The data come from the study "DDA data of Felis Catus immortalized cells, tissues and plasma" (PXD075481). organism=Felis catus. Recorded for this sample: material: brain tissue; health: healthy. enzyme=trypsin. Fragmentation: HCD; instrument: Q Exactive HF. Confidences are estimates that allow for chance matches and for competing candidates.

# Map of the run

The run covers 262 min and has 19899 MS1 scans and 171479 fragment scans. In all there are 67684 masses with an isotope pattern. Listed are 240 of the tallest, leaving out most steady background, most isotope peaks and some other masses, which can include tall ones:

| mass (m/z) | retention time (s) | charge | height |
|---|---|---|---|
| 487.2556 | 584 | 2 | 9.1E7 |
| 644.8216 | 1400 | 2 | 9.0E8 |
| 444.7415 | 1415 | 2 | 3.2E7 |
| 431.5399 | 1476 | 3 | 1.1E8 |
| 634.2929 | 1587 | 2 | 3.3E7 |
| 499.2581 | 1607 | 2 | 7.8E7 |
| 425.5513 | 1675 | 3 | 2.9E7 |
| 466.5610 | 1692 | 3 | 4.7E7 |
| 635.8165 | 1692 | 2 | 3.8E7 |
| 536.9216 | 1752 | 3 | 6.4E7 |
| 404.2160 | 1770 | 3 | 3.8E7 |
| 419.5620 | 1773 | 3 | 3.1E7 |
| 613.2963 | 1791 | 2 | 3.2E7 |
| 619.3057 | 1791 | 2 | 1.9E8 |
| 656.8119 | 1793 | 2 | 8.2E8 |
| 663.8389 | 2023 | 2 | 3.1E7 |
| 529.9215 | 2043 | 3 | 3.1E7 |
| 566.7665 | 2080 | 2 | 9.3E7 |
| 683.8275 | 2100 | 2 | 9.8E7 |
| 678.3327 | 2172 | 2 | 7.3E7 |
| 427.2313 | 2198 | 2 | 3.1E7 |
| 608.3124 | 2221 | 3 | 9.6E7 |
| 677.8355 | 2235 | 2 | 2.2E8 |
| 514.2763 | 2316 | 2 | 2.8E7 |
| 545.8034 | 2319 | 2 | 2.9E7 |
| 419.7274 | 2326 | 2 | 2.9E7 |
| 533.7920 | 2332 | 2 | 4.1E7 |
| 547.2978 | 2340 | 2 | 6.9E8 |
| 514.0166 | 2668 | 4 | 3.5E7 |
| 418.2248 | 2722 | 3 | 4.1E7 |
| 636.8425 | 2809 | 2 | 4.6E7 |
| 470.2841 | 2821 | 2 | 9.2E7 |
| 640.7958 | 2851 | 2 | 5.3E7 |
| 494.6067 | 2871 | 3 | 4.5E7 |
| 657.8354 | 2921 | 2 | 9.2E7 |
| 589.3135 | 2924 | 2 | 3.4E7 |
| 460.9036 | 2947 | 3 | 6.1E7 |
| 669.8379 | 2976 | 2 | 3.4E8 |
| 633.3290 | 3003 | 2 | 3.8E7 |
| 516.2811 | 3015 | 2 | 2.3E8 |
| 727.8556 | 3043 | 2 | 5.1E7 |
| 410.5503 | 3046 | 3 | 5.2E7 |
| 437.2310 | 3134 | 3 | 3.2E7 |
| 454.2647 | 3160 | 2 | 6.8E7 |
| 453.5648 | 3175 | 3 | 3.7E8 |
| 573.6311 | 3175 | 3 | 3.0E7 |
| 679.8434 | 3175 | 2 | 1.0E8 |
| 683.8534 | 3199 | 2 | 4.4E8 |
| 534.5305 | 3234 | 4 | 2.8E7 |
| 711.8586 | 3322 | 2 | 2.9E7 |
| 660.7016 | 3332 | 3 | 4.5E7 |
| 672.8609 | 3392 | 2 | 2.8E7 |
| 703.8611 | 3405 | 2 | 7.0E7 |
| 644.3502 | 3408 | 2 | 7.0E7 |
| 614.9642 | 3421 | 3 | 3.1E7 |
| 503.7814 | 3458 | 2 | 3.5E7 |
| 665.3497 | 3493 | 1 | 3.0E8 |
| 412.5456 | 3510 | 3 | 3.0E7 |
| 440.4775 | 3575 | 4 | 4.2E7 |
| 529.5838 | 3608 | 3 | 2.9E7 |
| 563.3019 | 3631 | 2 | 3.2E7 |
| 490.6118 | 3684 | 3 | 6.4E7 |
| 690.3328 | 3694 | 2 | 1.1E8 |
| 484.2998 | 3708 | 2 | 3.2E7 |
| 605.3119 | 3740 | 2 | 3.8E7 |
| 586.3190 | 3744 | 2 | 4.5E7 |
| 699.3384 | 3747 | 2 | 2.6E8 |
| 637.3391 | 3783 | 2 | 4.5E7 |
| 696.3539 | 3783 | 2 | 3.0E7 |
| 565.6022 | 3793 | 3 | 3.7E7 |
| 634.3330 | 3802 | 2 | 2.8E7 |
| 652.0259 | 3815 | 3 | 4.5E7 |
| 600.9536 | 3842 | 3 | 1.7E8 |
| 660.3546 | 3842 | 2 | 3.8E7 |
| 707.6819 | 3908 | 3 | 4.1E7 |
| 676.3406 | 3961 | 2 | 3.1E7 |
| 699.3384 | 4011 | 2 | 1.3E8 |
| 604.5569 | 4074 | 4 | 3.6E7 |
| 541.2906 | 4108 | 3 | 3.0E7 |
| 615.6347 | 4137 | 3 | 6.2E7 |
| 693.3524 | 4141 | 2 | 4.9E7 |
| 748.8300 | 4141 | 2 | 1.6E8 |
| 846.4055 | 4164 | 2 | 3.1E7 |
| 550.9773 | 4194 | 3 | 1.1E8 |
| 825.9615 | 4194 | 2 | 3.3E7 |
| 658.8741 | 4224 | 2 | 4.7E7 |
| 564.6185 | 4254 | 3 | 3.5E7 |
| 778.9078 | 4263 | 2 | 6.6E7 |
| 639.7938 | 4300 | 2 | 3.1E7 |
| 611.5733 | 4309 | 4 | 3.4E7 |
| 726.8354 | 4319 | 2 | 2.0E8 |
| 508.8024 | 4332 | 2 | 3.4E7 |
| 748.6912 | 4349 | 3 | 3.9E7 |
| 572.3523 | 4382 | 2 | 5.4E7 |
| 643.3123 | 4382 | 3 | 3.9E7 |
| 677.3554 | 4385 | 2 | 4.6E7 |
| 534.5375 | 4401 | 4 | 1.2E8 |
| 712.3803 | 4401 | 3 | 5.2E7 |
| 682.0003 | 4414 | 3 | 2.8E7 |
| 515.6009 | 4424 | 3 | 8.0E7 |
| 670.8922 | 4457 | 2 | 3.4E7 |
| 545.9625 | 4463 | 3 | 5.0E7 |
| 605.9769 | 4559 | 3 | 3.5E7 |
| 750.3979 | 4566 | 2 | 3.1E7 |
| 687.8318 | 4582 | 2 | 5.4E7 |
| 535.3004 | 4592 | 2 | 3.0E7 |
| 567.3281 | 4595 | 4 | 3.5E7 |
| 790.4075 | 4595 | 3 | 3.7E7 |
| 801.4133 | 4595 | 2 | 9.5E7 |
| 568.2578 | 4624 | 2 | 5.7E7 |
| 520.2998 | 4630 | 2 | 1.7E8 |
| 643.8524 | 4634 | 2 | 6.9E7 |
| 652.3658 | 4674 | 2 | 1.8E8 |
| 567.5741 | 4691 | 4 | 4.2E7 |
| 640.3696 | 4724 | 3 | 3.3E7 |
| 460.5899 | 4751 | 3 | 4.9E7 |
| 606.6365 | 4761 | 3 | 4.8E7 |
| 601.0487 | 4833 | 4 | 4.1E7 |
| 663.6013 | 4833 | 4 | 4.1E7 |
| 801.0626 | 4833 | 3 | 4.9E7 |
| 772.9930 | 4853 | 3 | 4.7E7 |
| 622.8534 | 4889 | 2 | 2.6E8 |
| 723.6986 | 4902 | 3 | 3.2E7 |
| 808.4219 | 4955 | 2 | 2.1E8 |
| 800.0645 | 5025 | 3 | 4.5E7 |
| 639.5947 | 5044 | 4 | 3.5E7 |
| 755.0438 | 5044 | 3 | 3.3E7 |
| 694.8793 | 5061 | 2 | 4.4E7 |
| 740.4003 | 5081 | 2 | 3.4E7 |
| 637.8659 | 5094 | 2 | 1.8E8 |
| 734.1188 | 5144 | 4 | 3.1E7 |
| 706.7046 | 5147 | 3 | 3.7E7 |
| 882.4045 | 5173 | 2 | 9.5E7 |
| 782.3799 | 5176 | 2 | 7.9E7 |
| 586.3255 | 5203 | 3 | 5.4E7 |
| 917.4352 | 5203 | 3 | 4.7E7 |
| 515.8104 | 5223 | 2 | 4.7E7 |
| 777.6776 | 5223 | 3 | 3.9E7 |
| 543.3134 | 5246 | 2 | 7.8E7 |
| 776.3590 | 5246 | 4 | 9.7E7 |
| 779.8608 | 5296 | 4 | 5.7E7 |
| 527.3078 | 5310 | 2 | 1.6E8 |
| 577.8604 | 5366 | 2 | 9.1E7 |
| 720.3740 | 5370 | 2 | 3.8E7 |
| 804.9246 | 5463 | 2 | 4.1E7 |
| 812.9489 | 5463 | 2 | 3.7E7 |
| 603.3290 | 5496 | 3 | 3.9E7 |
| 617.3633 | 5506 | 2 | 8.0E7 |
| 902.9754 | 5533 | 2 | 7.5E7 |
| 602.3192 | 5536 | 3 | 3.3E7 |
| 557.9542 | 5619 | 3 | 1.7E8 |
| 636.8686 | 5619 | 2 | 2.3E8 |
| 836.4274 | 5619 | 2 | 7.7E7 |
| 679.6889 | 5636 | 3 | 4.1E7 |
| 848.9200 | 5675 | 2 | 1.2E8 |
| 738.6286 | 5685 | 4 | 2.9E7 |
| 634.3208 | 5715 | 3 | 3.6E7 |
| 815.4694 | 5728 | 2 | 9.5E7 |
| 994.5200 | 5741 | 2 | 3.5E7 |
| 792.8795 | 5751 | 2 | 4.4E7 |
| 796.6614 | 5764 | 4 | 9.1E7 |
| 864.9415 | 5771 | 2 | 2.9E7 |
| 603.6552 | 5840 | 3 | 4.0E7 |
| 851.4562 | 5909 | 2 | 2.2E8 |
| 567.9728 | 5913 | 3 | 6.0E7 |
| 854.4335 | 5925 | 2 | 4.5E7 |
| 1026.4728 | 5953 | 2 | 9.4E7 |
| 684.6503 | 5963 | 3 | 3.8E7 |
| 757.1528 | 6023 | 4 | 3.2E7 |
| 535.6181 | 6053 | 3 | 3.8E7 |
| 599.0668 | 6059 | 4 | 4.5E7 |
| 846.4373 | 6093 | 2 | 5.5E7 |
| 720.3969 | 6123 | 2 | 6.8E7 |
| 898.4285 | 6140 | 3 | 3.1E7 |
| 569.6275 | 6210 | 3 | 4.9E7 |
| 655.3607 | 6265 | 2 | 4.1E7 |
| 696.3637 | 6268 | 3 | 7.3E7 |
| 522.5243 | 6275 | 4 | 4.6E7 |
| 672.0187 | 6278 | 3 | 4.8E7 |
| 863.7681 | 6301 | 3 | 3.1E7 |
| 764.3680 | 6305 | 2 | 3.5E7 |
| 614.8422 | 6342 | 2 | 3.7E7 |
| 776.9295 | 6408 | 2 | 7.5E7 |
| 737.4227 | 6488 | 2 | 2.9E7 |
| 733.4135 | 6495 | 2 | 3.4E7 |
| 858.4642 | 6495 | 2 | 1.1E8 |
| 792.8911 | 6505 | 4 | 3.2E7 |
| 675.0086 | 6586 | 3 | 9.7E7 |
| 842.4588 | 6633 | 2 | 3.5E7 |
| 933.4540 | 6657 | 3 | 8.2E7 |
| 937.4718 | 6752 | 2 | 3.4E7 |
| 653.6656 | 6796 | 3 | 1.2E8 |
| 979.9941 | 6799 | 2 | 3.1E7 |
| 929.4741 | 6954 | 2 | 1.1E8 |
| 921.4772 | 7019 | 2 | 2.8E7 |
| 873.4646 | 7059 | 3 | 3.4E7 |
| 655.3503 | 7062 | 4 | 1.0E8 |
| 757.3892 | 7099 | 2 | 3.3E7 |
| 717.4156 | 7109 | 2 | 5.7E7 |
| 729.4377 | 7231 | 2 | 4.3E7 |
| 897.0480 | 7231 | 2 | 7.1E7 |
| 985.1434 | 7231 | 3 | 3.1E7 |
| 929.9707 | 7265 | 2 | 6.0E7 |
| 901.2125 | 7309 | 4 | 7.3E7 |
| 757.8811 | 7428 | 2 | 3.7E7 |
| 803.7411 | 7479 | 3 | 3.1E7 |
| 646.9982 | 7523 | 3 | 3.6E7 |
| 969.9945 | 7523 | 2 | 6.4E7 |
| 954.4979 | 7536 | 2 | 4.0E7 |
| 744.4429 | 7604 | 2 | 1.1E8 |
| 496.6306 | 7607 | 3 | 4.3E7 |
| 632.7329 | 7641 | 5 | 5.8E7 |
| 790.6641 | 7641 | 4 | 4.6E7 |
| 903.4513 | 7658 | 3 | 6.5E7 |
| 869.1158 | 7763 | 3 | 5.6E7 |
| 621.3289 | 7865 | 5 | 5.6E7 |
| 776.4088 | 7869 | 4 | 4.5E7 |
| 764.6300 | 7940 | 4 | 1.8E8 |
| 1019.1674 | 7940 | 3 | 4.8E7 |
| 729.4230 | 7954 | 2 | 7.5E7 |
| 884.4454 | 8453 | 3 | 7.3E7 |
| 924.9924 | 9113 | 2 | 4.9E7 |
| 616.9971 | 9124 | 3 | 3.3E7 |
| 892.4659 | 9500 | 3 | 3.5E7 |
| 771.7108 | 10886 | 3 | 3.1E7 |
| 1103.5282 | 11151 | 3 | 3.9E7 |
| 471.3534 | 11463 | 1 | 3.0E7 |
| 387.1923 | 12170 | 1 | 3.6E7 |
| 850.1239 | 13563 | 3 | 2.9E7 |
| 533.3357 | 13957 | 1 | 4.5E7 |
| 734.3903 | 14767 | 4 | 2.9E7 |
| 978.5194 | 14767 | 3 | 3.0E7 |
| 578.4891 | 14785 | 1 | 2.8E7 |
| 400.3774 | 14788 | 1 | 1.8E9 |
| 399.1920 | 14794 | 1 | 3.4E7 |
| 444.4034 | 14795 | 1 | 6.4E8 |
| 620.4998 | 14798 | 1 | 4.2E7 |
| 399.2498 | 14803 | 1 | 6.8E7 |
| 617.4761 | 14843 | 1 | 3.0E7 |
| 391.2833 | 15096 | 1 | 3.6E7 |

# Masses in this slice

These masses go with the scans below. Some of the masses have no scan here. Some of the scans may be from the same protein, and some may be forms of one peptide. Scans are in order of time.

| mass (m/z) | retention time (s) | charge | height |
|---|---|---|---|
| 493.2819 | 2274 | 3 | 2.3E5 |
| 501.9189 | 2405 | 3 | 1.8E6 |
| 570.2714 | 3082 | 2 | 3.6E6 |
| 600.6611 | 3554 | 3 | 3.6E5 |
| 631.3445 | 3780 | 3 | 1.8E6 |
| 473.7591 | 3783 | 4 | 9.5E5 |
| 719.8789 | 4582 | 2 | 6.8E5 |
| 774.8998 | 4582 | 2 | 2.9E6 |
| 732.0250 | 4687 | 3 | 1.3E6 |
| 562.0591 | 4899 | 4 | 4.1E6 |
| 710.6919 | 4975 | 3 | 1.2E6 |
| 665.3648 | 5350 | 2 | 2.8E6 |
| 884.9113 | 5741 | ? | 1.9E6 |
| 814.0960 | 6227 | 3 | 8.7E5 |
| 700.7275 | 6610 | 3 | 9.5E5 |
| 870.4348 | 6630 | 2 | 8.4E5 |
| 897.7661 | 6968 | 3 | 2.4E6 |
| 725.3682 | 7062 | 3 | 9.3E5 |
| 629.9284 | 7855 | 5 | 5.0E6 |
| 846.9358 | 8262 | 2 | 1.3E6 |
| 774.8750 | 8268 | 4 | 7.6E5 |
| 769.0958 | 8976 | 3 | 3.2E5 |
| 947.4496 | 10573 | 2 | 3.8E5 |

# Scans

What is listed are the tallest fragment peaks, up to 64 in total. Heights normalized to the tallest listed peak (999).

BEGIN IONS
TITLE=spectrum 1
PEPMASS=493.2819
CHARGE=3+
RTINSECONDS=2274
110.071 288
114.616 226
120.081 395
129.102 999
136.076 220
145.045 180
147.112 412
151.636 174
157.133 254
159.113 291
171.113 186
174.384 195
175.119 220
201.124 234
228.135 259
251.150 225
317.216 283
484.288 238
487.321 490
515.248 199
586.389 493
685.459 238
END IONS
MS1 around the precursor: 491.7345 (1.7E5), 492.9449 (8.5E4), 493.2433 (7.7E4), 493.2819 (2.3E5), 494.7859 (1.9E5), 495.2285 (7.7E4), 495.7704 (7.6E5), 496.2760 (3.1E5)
Peptide call: TSKDTTASVVAVGLK with an M+1 precursor, probability 90%
Fragment annotation: 129.102 = y(1)-H2O, 586.389 = y(6), 487.321 = y(5), 147.112 = y(1), 159.113 = y(3) 2+, 317.216 = y(3), 228.135 = internal AVG, 685.459 = y(7), 515.248 = b(5)-H2O

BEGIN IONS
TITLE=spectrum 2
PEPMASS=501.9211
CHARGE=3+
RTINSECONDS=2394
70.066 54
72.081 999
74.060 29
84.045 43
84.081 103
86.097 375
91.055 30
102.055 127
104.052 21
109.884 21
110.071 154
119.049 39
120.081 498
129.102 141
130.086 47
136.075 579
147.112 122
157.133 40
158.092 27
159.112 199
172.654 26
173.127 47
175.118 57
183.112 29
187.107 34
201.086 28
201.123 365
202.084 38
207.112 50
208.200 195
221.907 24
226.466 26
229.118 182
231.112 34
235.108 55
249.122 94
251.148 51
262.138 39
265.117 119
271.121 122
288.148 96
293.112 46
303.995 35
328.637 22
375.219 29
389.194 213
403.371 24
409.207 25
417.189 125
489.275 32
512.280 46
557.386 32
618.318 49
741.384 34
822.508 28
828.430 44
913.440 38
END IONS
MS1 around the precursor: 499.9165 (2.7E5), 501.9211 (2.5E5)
Peptide call: VEFSVNSTQHLDK, probability 99%
Fragment annotation: 72.081 = imm V, 120.081 = imm F, 86.097 = imm L/I, 201.123 = a(2), 159.112 = internal SV-CO, 229.118 = b(2), 110.071 = imm H, 129.102 = y(1)-H2O, 102.055 = imm E, 147.112 = y(1), 84.081 = imm K-NH3, 235.108 = internal FS, 251.148 = internal HL, 207.112 = internal FS-CO, 130.086 = y(1)-NH3, 512.280 = y(4), 828.430 = y(7), 84.045 = imm E-H2O, 262.138 = y(2), 187.107 = internal SV, 741.384 = y(6), 74.060 = y(1) 2+, 375.219 = y(3)

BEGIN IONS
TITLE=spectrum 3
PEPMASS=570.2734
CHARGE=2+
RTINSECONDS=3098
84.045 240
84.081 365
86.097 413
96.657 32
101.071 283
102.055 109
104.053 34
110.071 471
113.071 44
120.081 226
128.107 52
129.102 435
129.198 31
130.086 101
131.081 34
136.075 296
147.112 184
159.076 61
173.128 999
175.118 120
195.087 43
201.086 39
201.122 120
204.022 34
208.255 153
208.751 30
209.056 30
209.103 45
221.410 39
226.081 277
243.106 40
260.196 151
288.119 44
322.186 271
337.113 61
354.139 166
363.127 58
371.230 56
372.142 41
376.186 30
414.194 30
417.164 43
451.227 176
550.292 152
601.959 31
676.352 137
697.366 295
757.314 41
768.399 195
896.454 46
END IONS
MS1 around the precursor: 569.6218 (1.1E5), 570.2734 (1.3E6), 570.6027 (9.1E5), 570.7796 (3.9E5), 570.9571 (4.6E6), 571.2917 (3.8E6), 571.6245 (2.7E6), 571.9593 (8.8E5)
Peptide call: ENQAFVEFR, probability 99%
Fragment annotation: 697.366 = y(5), 101.071 = imm Q, 226.081 = b(2)-H2O, 322.186 = y(2), 84.045 = imm E-H2O, 120.081 = imm F, 768.399 = y(6), 451.227 = y(3), 354.139 = b(3)-H2O, 550.292 = y(4), 175.118 = y(1), 102.055 = a(1), 896.454 = y(7), 372.142 = b(3), 376.186 = y(6)-NH3 2+

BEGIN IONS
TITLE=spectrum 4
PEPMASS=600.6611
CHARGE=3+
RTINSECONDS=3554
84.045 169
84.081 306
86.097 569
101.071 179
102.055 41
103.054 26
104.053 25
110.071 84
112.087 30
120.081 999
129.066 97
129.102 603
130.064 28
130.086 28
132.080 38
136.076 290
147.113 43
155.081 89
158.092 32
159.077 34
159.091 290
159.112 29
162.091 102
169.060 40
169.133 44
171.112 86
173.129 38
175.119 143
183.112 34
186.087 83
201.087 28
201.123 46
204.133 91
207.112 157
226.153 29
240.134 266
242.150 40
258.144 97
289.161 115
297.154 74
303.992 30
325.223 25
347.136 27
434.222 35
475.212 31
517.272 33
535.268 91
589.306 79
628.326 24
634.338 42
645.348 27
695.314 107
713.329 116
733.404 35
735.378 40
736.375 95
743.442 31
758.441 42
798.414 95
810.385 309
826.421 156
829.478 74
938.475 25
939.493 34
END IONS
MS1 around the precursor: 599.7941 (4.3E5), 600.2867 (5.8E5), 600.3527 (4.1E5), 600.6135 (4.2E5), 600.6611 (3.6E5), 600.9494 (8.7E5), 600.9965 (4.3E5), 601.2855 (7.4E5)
Peptide call: NRPNSGSLIQVVTTEGK, probability 99%
Fragment annotation: 129.102 = y(1)-H2O, 86.097 = imm L/I, 84.081 = imm K-NH3, 101.071 = imm Q, 84.045 = imm E-H2O, 826.421 = b(8), 713.329 = b(7), 695.314 = b(7)-H2O, 798.414 = a(8), 204.133 = y(2), 535.268 = y(5), 147.113 = y(1), 634.338 = y(6), 102.055 = imm E, 733.404 = y(7), 434.222 = y(4), 939.493 = b(9), 112.087 = imm R-NH3, 130.086 = y(1)-NH3

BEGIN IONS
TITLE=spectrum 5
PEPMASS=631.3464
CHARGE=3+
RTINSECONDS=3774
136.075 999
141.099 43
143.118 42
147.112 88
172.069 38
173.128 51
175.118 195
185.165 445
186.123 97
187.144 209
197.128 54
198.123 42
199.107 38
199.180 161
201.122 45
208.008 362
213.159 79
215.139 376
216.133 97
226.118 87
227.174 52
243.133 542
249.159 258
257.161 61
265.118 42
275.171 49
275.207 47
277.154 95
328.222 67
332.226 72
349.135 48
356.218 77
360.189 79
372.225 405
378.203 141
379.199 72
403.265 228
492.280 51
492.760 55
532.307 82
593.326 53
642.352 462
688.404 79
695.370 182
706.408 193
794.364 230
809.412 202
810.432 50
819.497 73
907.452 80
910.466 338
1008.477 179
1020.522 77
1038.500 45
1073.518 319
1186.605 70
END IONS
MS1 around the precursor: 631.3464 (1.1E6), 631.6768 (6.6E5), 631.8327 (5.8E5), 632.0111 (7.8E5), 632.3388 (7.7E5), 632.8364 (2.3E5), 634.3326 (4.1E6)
Peptide call: SKYITLIYTNYEAGKK, probability 99%
Fragment annotation: 136.075 = imm Y, 910.466 = y(8), 1073.518 = y(9), 403.265 = y(4), 809.412 = y(7), 706.408 = b(6), 695.370 = y(6), 378.203 = internal YIT, 216.133 = b(2), 147.112 = y(1), 532.307 = y(5), 688.404 = b(6)-H2O, 360.189 = internal YIT-H2O, 819.497 = b(7), 379.199 = b(3), 332.226 = y(3), 1186.605 = y(10), 328.222 = internal ITL, 257.161 = internal AGK, 593.326 = b(5), 492.280 = b(4), 275.207 = y(2), 198.123 = b(2)-H2O, 199.107 = b(2)-NH3
Probable second peptide in the scan: IELLGSYDPQK/2 at m/z 631.83, with 243.133 = b(2), 275.171 = y(2), 356.218 = b(3), 372.225 = y(3), 794.364 = y(7), 907.452 = y(8)

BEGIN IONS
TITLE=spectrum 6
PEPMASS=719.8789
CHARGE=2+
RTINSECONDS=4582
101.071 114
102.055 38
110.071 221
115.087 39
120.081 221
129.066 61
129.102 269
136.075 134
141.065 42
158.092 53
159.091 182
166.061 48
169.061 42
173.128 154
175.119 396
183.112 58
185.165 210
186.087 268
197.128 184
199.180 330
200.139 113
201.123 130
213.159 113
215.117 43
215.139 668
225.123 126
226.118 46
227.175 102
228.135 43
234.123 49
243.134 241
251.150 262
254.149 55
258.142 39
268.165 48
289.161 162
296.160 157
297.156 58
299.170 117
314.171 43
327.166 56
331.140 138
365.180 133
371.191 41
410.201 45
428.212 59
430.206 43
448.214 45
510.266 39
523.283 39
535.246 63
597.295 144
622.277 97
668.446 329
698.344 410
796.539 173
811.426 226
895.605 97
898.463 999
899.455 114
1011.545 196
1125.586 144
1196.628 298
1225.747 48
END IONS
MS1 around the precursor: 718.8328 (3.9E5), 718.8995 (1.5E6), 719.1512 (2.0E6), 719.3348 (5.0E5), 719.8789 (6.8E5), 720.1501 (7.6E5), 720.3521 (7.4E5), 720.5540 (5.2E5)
Peptide call: EIANISITSFSTR, probability 99%
Fragment annotation: 898.463 = y(8), 215.139 = a(2), 698.344 = y(6), 175.119 = y(1), 1196.628 = y(11), 186.087 = internal AN, 243.134 = b(2), 811.426 = y(7), 120.081 = imm F, 1011.545 = y(9), 296.160 = b(3)-H2O, 173.128 = internal IS-CO, 597.295 = y(5), 1125.586 = y(10), 201.123 = internal IS, 225.123 = b(2)-H2O, 299.170 = internal IAN, 200.139 = internal NI-CO, 428.212 = b(4), 183.112 = internal IS-H2O, 158.092 = y(1)-NH3, 410.201 = b(4)-H2O, 228.135 = internal NI, 314.171 = b(3), 510.266 = y(4), 523.283 = b(5)-H2O, 102.055 = a(1)

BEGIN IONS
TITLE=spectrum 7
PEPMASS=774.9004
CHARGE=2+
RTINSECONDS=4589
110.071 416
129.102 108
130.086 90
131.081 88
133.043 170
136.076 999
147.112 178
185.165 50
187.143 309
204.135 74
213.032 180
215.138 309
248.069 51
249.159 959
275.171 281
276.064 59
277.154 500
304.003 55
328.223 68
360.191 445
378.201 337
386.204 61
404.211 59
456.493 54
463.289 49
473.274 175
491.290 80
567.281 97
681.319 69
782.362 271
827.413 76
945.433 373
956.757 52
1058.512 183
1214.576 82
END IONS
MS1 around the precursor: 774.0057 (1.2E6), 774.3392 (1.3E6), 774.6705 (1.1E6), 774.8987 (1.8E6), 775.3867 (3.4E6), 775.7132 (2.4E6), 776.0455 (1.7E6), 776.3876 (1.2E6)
Peptide call: YITLIYTNYEAGK, probability 99%
Fragment annotation: 136.076 = imm Y, 249.159 = a(2), 277.154 = b(2), 360.191 = b(3)-H2O, 945.433 = y(8), 378.201 = b(3), 187.143 = internal IT-CO, 215.138 = internal IT, 275.171 = y(3), 782.362 = y(7), 1058.512 = y(9), 147.112 = y(1), 473.274 = b(4)-H2O, 129.102 = y(1)-H2O, 567.281 = y(5), 130.086 = y(1)-NH3, 491.290 = b(4), 204.135 = y(2), 681.319 = y(6), 328.223 = internal ITL, 386.204 = y(4)-H2O, 404.211 = y(4), 463.289 = a(4)

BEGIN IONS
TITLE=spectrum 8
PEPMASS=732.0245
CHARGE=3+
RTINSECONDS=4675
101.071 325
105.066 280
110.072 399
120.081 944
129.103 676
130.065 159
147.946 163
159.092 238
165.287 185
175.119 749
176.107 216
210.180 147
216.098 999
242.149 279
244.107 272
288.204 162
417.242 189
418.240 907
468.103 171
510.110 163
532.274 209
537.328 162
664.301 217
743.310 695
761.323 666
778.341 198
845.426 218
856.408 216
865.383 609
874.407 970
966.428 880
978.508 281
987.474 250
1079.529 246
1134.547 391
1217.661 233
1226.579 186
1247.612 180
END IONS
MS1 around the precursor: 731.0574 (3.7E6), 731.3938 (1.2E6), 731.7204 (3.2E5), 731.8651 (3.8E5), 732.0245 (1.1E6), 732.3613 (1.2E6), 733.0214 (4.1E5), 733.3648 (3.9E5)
Peptide call: KAC(+57.02)NDATLIQITSNMDSVGR, probability 99%
Fragment annotation: 874.407 = b(8), 418.240 = y(4), 966.428 = y(9), 175.119 = y(1), 743.310 = b(7)-H2O, 761.323 = b(7), 865.383 = y(8), 101.071 = imm Q, 242.149 = internal IQ, 664.301 = y(6), 778.341 = y(7)

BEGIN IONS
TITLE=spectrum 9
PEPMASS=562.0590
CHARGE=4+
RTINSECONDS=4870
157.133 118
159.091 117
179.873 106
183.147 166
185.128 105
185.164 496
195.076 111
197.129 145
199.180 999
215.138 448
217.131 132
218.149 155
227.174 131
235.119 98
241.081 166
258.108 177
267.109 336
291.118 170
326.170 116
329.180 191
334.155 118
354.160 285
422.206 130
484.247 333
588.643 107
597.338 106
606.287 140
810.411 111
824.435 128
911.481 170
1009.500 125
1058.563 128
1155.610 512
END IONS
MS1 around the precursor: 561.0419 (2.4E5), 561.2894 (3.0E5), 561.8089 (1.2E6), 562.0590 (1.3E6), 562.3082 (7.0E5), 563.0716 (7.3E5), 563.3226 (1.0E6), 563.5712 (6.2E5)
Peptide call: ILQEIALGNHPFSQVLHEAK with an M+1 precursor, probability 85%; other, probability 15%
Fragment annotation: 199.180 = a(2), 1155.610 = y(10), 267.109 = internal HE, 484.247 = y(4), 329.180 = y(3)-H2O, 258.108 = internal QE, 911.481 = y(8), 218.149 = y(2), 227.174 = b(2), 1058.563 = y(9), 824.435 = b(15) 2+, 157.133 = internal IA-CO, 597.338 = y(5), 185.128 = internal IA, 235.119 = internal HP

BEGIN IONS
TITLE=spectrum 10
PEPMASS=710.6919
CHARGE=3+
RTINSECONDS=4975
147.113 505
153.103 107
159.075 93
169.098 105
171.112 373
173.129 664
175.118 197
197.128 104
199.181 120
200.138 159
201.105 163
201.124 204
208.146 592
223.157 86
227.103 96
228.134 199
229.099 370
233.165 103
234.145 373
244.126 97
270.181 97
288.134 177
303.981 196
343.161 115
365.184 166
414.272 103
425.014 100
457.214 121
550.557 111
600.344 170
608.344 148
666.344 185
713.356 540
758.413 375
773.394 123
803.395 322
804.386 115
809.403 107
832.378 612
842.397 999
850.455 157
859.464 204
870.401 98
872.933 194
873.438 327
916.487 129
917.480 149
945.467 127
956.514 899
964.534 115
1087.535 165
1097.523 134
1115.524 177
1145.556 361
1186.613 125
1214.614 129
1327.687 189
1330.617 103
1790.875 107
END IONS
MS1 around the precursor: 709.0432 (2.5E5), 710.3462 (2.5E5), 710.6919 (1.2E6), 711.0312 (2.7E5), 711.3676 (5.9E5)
Peptide call: NLRDVDEVSSVLHTSIMSK, probability 99%
Fragment annotation: 842.397 = b(7), 713.356 = b(6), 147.113 = y(1), 234.145 = y(2), 803.395 = y(7), 228.134 = b(2), 1327.687 = b(12), 666.344 = y(6), 1115.524 = b(10), 365.184 = y(3), 1087.535 = a(10), 200.138 = a(2), 1097.523 = b(10)-H2O, 916.487 = y(8), 1214.614 = b(11)

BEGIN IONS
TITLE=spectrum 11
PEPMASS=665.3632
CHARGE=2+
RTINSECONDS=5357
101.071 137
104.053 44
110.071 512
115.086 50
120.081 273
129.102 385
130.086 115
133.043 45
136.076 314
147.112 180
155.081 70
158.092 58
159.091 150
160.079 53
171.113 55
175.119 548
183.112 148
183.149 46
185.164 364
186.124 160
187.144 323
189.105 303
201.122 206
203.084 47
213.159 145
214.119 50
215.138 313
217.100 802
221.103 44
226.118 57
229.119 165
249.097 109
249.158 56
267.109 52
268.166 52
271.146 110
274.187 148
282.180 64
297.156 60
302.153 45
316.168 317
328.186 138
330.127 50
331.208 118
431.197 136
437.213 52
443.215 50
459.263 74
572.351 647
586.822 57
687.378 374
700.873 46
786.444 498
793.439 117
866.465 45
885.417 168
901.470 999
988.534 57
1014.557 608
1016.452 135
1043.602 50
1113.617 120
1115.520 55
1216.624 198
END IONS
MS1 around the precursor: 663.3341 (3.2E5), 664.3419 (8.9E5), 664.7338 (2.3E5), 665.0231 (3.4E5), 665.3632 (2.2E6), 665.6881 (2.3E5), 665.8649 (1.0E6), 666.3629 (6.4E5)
Peptide call: ICVLDVDLQGVR, probability 99%
Fragment annotation: 901.470 = y(8), 217.100 = b(2), 572.351 = y(5), 1014.557 = y(9), 175.119 = y(1), 786.444 = y(7), 687.378 = y(6), 185.164 = internal VL-CO, 316.168 = b(3), 189.105 = a(2), 201.122 = internal LD-CO, 1216.624 = y(11), 229.119 = internal LD, 274.187 = y(2), 213.159 = internal VL, 328.186 = internal VLD, 101.071 = imm Q, 431.197 = internal CVLD, 1113.617 = y(10), 331.208 = y(3), 459.263 = y(4), 158.092 = y(1)-NH3, 330.127 = internal DVD, 443.215 = internal LDVD, 203.084 = internal CV

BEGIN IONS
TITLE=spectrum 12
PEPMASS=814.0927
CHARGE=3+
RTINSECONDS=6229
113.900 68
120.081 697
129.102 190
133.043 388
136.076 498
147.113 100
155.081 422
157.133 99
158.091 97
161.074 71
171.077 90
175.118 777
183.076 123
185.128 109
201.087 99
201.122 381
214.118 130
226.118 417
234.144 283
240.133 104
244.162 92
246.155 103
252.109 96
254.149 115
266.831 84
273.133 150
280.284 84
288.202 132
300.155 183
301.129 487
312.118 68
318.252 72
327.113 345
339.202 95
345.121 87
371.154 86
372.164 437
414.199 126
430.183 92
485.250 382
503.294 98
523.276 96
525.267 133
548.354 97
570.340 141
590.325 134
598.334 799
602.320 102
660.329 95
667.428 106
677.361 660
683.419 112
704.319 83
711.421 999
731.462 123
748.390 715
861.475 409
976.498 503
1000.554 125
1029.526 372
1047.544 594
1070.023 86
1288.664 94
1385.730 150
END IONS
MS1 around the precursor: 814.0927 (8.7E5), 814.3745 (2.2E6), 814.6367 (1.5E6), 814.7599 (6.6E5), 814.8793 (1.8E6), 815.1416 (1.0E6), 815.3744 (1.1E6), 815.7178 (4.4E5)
Peptide call: YHALLIPSC(+57.02)PGALADLASSGSLAR, probability 99%
Fragment annotation: 711.421 = b(6), 598.334 = b(5), 175.118 = y(1), 748.390 = y(8), 677.361 = y(7), 1047.544 = y(11), 976.498 = y(10), 136.076 = imm Y, 301.129 = b(2), 372.164 = b(3), 155.081 = internal PG, 226.118 = internal PGA, 861.475 = y(9), 133.043 = imm C(cam), 485.250 = b(4), 201.122 = internal SL, 1029.526 = y(11)-H2O, 327.113 = internal PSC(+57.02)-H2O, 300.155 = internal LAD, 1385.730 = y(15), 273.133 = a(2), 570.340 = a(5), 590.325 = y(6), 525.267 = internal PGALAD, 683.419 = a(6), 185.128 = internal AL, 246.155 = y(2), 157.133 = internal AL-CO, 503.294 = y(5), 158.091 = y(1)-NH3, 660.329 = y(7)-NH3, 339.202 = internal PGAL, 1288.664 = y(14), 345.121 = internal PSC(+57.02)

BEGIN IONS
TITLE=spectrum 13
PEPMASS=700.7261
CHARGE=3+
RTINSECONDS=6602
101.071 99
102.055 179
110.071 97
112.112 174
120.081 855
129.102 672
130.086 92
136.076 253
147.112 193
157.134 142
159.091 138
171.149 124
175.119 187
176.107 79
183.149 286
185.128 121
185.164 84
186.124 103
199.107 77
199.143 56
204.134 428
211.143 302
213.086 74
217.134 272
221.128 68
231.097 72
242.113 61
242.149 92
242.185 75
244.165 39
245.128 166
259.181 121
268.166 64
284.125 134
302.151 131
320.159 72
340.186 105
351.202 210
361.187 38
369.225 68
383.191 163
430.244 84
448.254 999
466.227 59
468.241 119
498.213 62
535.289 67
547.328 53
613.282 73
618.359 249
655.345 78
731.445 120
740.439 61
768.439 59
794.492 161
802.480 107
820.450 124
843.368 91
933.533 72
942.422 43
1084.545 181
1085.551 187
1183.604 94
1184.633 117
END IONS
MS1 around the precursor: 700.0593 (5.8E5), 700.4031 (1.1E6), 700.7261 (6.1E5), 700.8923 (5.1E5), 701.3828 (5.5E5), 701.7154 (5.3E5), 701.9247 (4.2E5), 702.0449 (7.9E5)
Peptide call: KIPSDVTEAEVISLGLPFGK, probability 90%
Fragment annotation: 448.254 = y(4), 120.081 = imm F, 129.102 = y(1)-H2O, 204.134 = y(2), 618.359 = y(6), 351.202 = y(3), 147.112 = y(1), 102.055 = imm E, 302.151 = internal PFG, 731.445 = y(7), 186.124 = y(2)-H2O, 130.086 = y(1)-NH3, 430.244 = y(4)-H2O, 176.107 = y(3) 2+, 242.185 = b(2), 268.166 = internal GLP

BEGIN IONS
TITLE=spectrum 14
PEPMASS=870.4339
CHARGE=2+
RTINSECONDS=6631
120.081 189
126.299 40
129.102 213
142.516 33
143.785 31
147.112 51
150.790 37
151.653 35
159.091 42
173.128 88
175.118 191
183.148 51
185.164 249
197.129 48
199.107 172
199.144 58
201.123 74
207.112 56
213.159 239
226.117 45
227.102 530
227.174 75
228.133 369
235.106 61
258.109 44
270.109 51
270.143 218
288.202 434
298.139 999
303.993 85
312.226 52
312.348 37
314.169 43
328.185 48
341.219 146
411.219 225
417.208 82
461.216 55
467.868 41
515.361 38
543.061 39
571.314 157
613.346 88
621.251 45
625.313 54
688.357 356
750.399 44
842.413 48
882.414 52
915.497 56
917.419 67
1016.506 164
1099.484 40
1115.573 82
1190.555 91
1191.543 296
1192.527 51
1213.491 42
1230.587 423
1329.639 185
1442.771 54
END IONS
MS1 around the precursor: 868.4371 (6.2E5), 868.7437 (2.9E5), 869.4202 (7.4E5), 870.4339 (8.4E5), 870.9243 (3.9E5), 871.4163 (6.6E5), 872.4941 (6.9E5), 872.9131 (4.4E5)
Peptide call: (+26.02)-EAALVDVVNDGVEDLR, probability 90%
Fragment annotation: 298.139 = b(3), 227.102 = b(2), 288.202 = y(2), 1230.587 = y(11), 688.357 = y(6), 185.164 = internal LV-CO, 213.159 = internal LV, 411.219 = b(4), 270.143 = a(3), 175.118 = y(1), 1329.639 = y(12), 199.107 = a(2), 1016.506 = y(9), 1115.573 = y(10), 917.419 = y(8), 199.144 = internal VV, 1442.771 = y(13), 625.313 = b(6), 328.185 = internal LVD, 314.169 = internal VDV

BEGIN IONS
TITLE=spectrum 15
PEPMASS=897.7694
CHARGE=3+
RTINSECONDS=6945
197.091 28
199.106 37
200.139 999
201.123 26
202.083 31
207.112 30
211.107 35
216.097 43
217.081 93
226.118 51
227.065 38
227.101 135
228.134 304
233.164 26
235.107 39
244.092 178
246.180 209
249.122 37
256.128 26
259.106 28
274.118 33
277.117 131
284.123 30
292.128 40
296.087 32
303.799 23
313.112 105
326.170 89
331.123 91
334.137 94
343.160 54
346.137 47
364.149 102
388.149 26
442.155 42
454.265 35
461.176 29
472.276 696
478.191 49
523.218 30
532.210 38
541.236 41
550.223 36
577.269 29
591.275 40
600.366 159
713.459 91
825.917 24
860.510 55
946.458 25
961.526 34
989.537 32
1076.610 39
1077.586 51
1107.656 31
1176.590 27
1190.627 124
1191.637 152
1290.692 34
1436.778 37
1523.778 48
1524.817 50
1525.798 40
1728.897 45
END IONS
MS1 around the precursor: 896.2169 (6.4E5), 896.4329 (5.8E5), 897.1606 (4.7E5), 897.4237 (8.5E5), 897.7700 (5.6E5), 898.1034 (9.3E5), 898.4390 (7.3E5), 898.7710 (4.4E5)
Peptide call: NIDQSEFEGFSFVN(+0.98)SEFLKPEVK, probability 70%; NIDQSEFEGFSFVNSEFLKPEVK with an M+1 precursor, probability 10%; other, probability 20%
Fragment annotation, taking the likeliest candidate: 200.139 = a(2), 472.276 = y(4), 228.134 = b(2), 246.180 = y(2), 244.092 = internal DQ, 600.366 = y(5), 1191.637 = y(10), 227.101 = internal PE, 277.117 = internal EF, 313.112 = internal DQS-H2O, 364.149 = internal SEF, 334.137 = internal FEG, 217.081 = internal SE, 331.123 = internal DQS, 713.459 = y(6), 326.170 = internal PEV, 860.510 = y(7), 343.160 = b(3), 1524.817 = y(13), 346.137 = internal SEF-H2O, 1728.897 = y(15), 216.097 = internal QS, 541.236 = b(5)-NH3, 292.128 = internal GFS, 1076.610 = y(9), 235.107 = internal FS, 249.122 = internal EF-CO, 199.106 = internal PE-CO, 454.265 = y(4)-H2O, 211.107 = b(2)-NH3, 1290.692 = y(11), 274.118 = internal GFS-H2O, 207.112 = internal FS-CO, 259.106 = internal EF-H2O

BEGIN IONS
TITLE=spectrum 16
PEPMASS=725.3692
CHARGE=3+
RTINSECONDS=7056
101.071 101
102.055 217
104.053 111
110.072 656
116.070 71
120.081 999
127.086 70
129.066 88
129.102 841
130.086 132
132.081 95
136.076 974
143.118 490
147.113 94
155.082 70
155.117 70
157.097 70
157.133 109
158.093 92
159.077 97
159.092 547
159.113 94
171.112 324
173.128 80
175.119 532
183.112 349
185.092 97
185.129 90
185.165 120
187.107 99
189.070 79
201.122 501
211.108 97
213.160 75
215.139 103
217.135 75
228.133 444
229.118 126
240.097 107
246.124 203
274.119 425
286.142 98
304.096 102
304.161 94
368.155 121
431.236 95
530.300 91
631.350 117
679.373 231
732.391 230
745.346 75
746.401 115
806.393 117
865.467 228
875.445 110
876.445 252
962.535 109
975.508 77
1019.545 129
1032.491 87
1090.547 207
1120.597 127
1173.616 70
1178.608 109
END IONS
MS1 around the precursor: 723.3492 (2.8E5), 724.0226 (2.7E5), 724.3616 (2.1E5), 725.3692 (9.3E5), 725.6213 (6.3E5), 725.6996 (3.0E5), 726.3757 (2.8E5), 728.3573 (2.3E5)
Peptide call: SWVFQGYSVTGPSVYELVR, probability 90%
Fragment annotation: 120.081 = imm F, 136.076 = imm Y, 159.092 = imm W, 175.119 = y(1), 274.119 = b(2), 679.373 = y(5), 865.467 = y(7), 102.055 = imm E, 246.124 = a(2), 1019.545 = y(9), 1120.597 = y(10), 962.535 = y(8), 101.071 = imm Q, 158.093 = y(1)-NH3

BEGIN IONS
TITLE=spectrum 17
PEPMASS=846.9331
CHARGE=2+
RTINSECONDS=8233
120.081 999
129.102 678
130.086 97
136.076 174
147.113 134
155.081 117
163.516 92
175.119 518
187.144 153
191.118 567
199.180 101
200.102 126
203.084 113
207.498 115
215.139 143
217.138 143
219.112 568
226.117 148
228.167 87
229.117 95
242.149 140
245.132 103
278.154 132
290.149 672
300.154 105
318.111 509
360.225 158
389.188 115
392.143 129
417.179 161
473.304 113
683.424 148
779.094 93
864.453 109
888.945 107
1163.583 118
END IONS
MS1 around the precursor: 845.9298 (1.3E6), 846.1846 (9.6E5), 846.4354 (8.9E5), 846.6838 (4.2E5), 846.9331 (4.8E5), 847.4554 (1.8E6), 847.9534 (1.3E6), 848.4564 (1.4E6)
Peptide call: ADMVIEAVFEDLNVK, probability 99%
Fragment annotation: 120.081 = imm F, 129.102 = y(1)-H2O, 318.111 = b(3), 417.179 = b(4), 360.225 = y(3), 147.113 = y(1), 392.143 = internal FED, 1163.583 = y(10), 473.304 = y(4), 864.453 = y(7), 300.154 = internal EAV, 130.086 = y(1)-NH3

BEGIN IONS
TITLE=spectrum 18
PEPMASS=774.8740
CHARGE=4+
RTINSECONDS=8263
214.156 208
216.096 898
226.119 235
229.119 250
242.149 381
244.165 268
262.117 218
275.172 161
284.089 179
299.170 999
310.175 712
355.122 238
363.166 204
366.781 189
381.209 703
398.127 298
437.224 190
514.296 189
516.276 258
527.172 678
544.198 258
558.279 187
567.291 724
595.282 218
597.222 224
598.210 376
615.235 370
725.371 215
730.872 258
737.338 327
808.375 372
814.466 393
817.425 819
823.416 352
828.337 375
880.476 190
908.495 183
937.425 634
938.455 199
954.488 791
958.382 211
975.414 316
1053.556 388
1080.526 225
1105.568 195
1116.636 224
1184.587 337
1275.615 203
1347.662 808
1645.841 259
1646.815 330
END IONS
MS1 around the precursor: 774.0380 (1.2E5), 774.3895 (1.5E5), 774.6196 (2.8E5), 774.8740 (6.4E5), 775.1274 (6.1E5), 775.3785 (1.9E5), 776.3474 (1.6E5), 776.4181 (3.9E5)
Peptide call: QDGNEAVGGFFSQIGQLYMVHHLWAYK with an M+1 precursor, probability 90%; QDGNEAVGGFFSQ(+0.98)IGQLYMVHHLWAYK, probability 10%
Fragment annotation, taking the likeliest candidate: 299.170 = internal QIG, 216.096 = a(2), 817.425 = y(6), 1347.662 = y(10), 954.488 = y(7), 567.291 = y(4), 310.175 = y(2), 381.209 = y(3), 527.172 = b(5)-NH3, 1053.556 = y(8), 242.149 = internal QI, 598.210 = b(6)-NH3, 828.337 = b(9), 615.235 = b(6), 823.416 = y(13) 2+, 1184.587 = y(9), 975.414 = b(10), 398.127 = b(4)-NH3, 1645.841 = y(13), 544.198 = b(5), 730.872 = y(11) 2+, 597.222 = b(6)-H2O, 262.117 = internal GGF, 958.382 = b(10)-NH3, 214.156 = internal QI-CO, 363.166 = internal FSQ, 284.089 = b(3)-NH3

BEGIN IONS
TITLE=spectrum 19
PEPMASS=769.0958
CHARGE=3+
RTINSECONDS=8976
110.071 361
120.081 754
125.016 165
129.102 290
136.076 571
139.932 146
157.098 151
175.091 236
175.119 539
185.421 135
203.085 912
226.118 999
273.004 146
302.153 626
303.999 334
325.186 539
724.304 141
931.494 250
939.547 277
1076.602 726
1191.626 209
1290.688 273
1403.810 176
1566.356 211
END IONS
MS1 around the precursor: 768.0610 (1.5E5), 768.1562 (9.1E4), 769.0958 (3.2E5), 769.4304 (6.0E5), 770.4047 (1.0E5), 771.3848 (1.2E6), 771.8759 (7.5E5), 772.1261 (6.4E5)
Peptide call: MAVLYPQVIVDHPFFFLIR, probability 90%
Fragment annotation: 226.118 = internal PQ, 203.085 = b(2), 120.081 = imm F, 1076.602 = y(8), 302.153 = b(3), 136.076 = imm Y, 175.119 = y(1), 325.186 = internal PQV, 110.071 = imm H, 939.547 = y(7), 1290.688 = y(10), 175.091 = a(2), 1191.626 = y(9)

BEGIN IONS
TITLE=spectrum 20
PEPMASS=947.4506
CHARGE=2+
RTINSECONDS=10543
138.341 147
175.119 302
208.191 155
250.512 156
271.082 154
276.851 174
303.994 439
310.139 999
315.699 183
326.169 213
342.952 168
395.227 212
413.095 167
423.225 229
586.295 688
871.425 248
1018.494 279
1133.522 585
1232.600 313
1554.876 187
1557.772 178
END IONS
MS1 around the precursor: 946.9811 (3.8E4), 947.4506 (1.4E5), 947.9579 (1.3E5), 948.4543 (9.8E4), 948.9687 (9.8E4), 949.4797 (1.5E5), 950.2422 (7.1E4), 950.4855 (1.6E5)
Peptide call: (-17.03)-QQPPDLVDFAVDYFTR, probability 90%
Fragment annotation: 310.139 = internal PPD, 586.295 = y(4), 1133.522 = y(9), 1232.600 = y(10), 175.119 = y(1), 1018.494 = y(8), 871.425 = y(7), 423.225 = internal PPDL, 326.169 = internal PDL, 1557.772 = y(13)

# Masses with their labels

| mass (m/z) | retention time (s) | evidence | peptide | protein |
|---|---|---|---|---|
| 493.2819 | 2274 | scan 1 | TSKDTTASVVAVGLK with an M+1 precursor | HADHA |
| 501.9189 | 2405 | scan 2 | VEFSVNSTQHLDK | NIF3L1 |
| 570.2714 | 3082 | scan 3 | ENQAFVEFR | NIPSNAP2 |
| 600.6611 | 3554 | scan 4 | NRPNSGSLIQVVTTEGK | QDPR |
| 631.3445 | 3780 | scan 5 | SKYITLIYTNYEAGKK | GSTP1 |
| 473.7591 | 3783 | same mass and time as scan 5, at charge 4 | SKYITLIYTNYEAGKK | GSTP1 |
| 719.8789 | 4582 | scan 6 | EIANISITSFSTR | NIF3L1 |
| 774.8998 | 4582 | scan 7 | YITLIYTNYEAGK | GSTP1 |
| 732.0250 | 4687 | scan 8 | KAC(+57.02)NDATLIQITSNMDSVGR | GNB4 |
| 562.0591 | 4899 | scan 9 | ILQEIALGNHPFSQVLHEAK with an M+1 precursor | NDUFS1 |
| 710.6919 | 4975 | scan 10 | NLRDVDEVSSVLHTSIMSK | CCT8 |
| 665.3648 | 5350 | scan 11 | ICVLDVDLQGVR | GUK1 |
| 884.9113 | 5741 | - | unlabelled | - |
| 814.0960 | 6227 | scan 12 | YHALLIPSC(+57.02)PGALADLASSGSLAR | GATD1 |
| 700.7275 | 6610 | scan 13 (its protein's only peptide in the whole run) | KIPSDVTEAEVISLGLPFGK | PTBP3 (rests on one peptide) |
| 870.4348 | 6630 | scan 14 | (+26.02)-EAALVDVVNDGVEDLR | GSTP1 |
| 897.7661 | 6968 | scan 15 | NIDQSEFEGFSFVN(+0.98)SEFLKPEVK (uncertain) | PRKCB |
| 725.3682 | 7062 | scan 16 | SWVFQGYSVTGPSVYELVR | GATD1 |
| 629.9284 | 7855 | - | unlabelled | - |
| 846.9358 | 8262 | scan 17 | ADMVIEAVFEDLNVK | HADHA |
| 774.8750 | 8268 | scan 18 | QDGNEAVGGFFSQIGQLYMVHHLWAYK with an M+1 precursor | NIPSNAP2 |
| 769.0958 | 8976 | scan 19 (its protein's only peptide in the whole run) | MAVLYPQVIVDHPFFFLIR | SERPINI1 (rests on one peptide) |
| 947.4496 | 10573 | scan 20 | (-17.03)-QQPPDLVDFAVDYFTR | PRKAR2A |

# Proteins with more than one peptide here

- Scans 1 and 17: 2 peptides of enoyl-CoA hydratase (HADHA, A0ABI7XMS2). These scans cover residues 441-455 and 517-531 of its 791 residues.
- Scans 2 and 6: 2 peptides of NIF3-like protein 1 (NIF3L1, A0ABI7ZZB8). These scans cover residues 168-180 and 187-199 of its 376 residues.
- Scans 3 and 18: 2 peptides of NIPSNAP domain-containing protein (NIPSNAP2, A0ABI7XNY6). These scans cover residues 146-154 and 214-240 of its 286 residues.
- Scans 5, 7 and 14: 3 peptides of glutathione transferase (GSTP1, A0ABI7Z468). These scans cover residues 314-345 of its 438 residues.
- Scans 12 and 16: 2 peptides of Glutamine amidotransferase-like class 1 domain-containing protein 1 (GATD1, A0ABI7W649). These scans cover residues 86-109 and 140-158 of its 224 residues.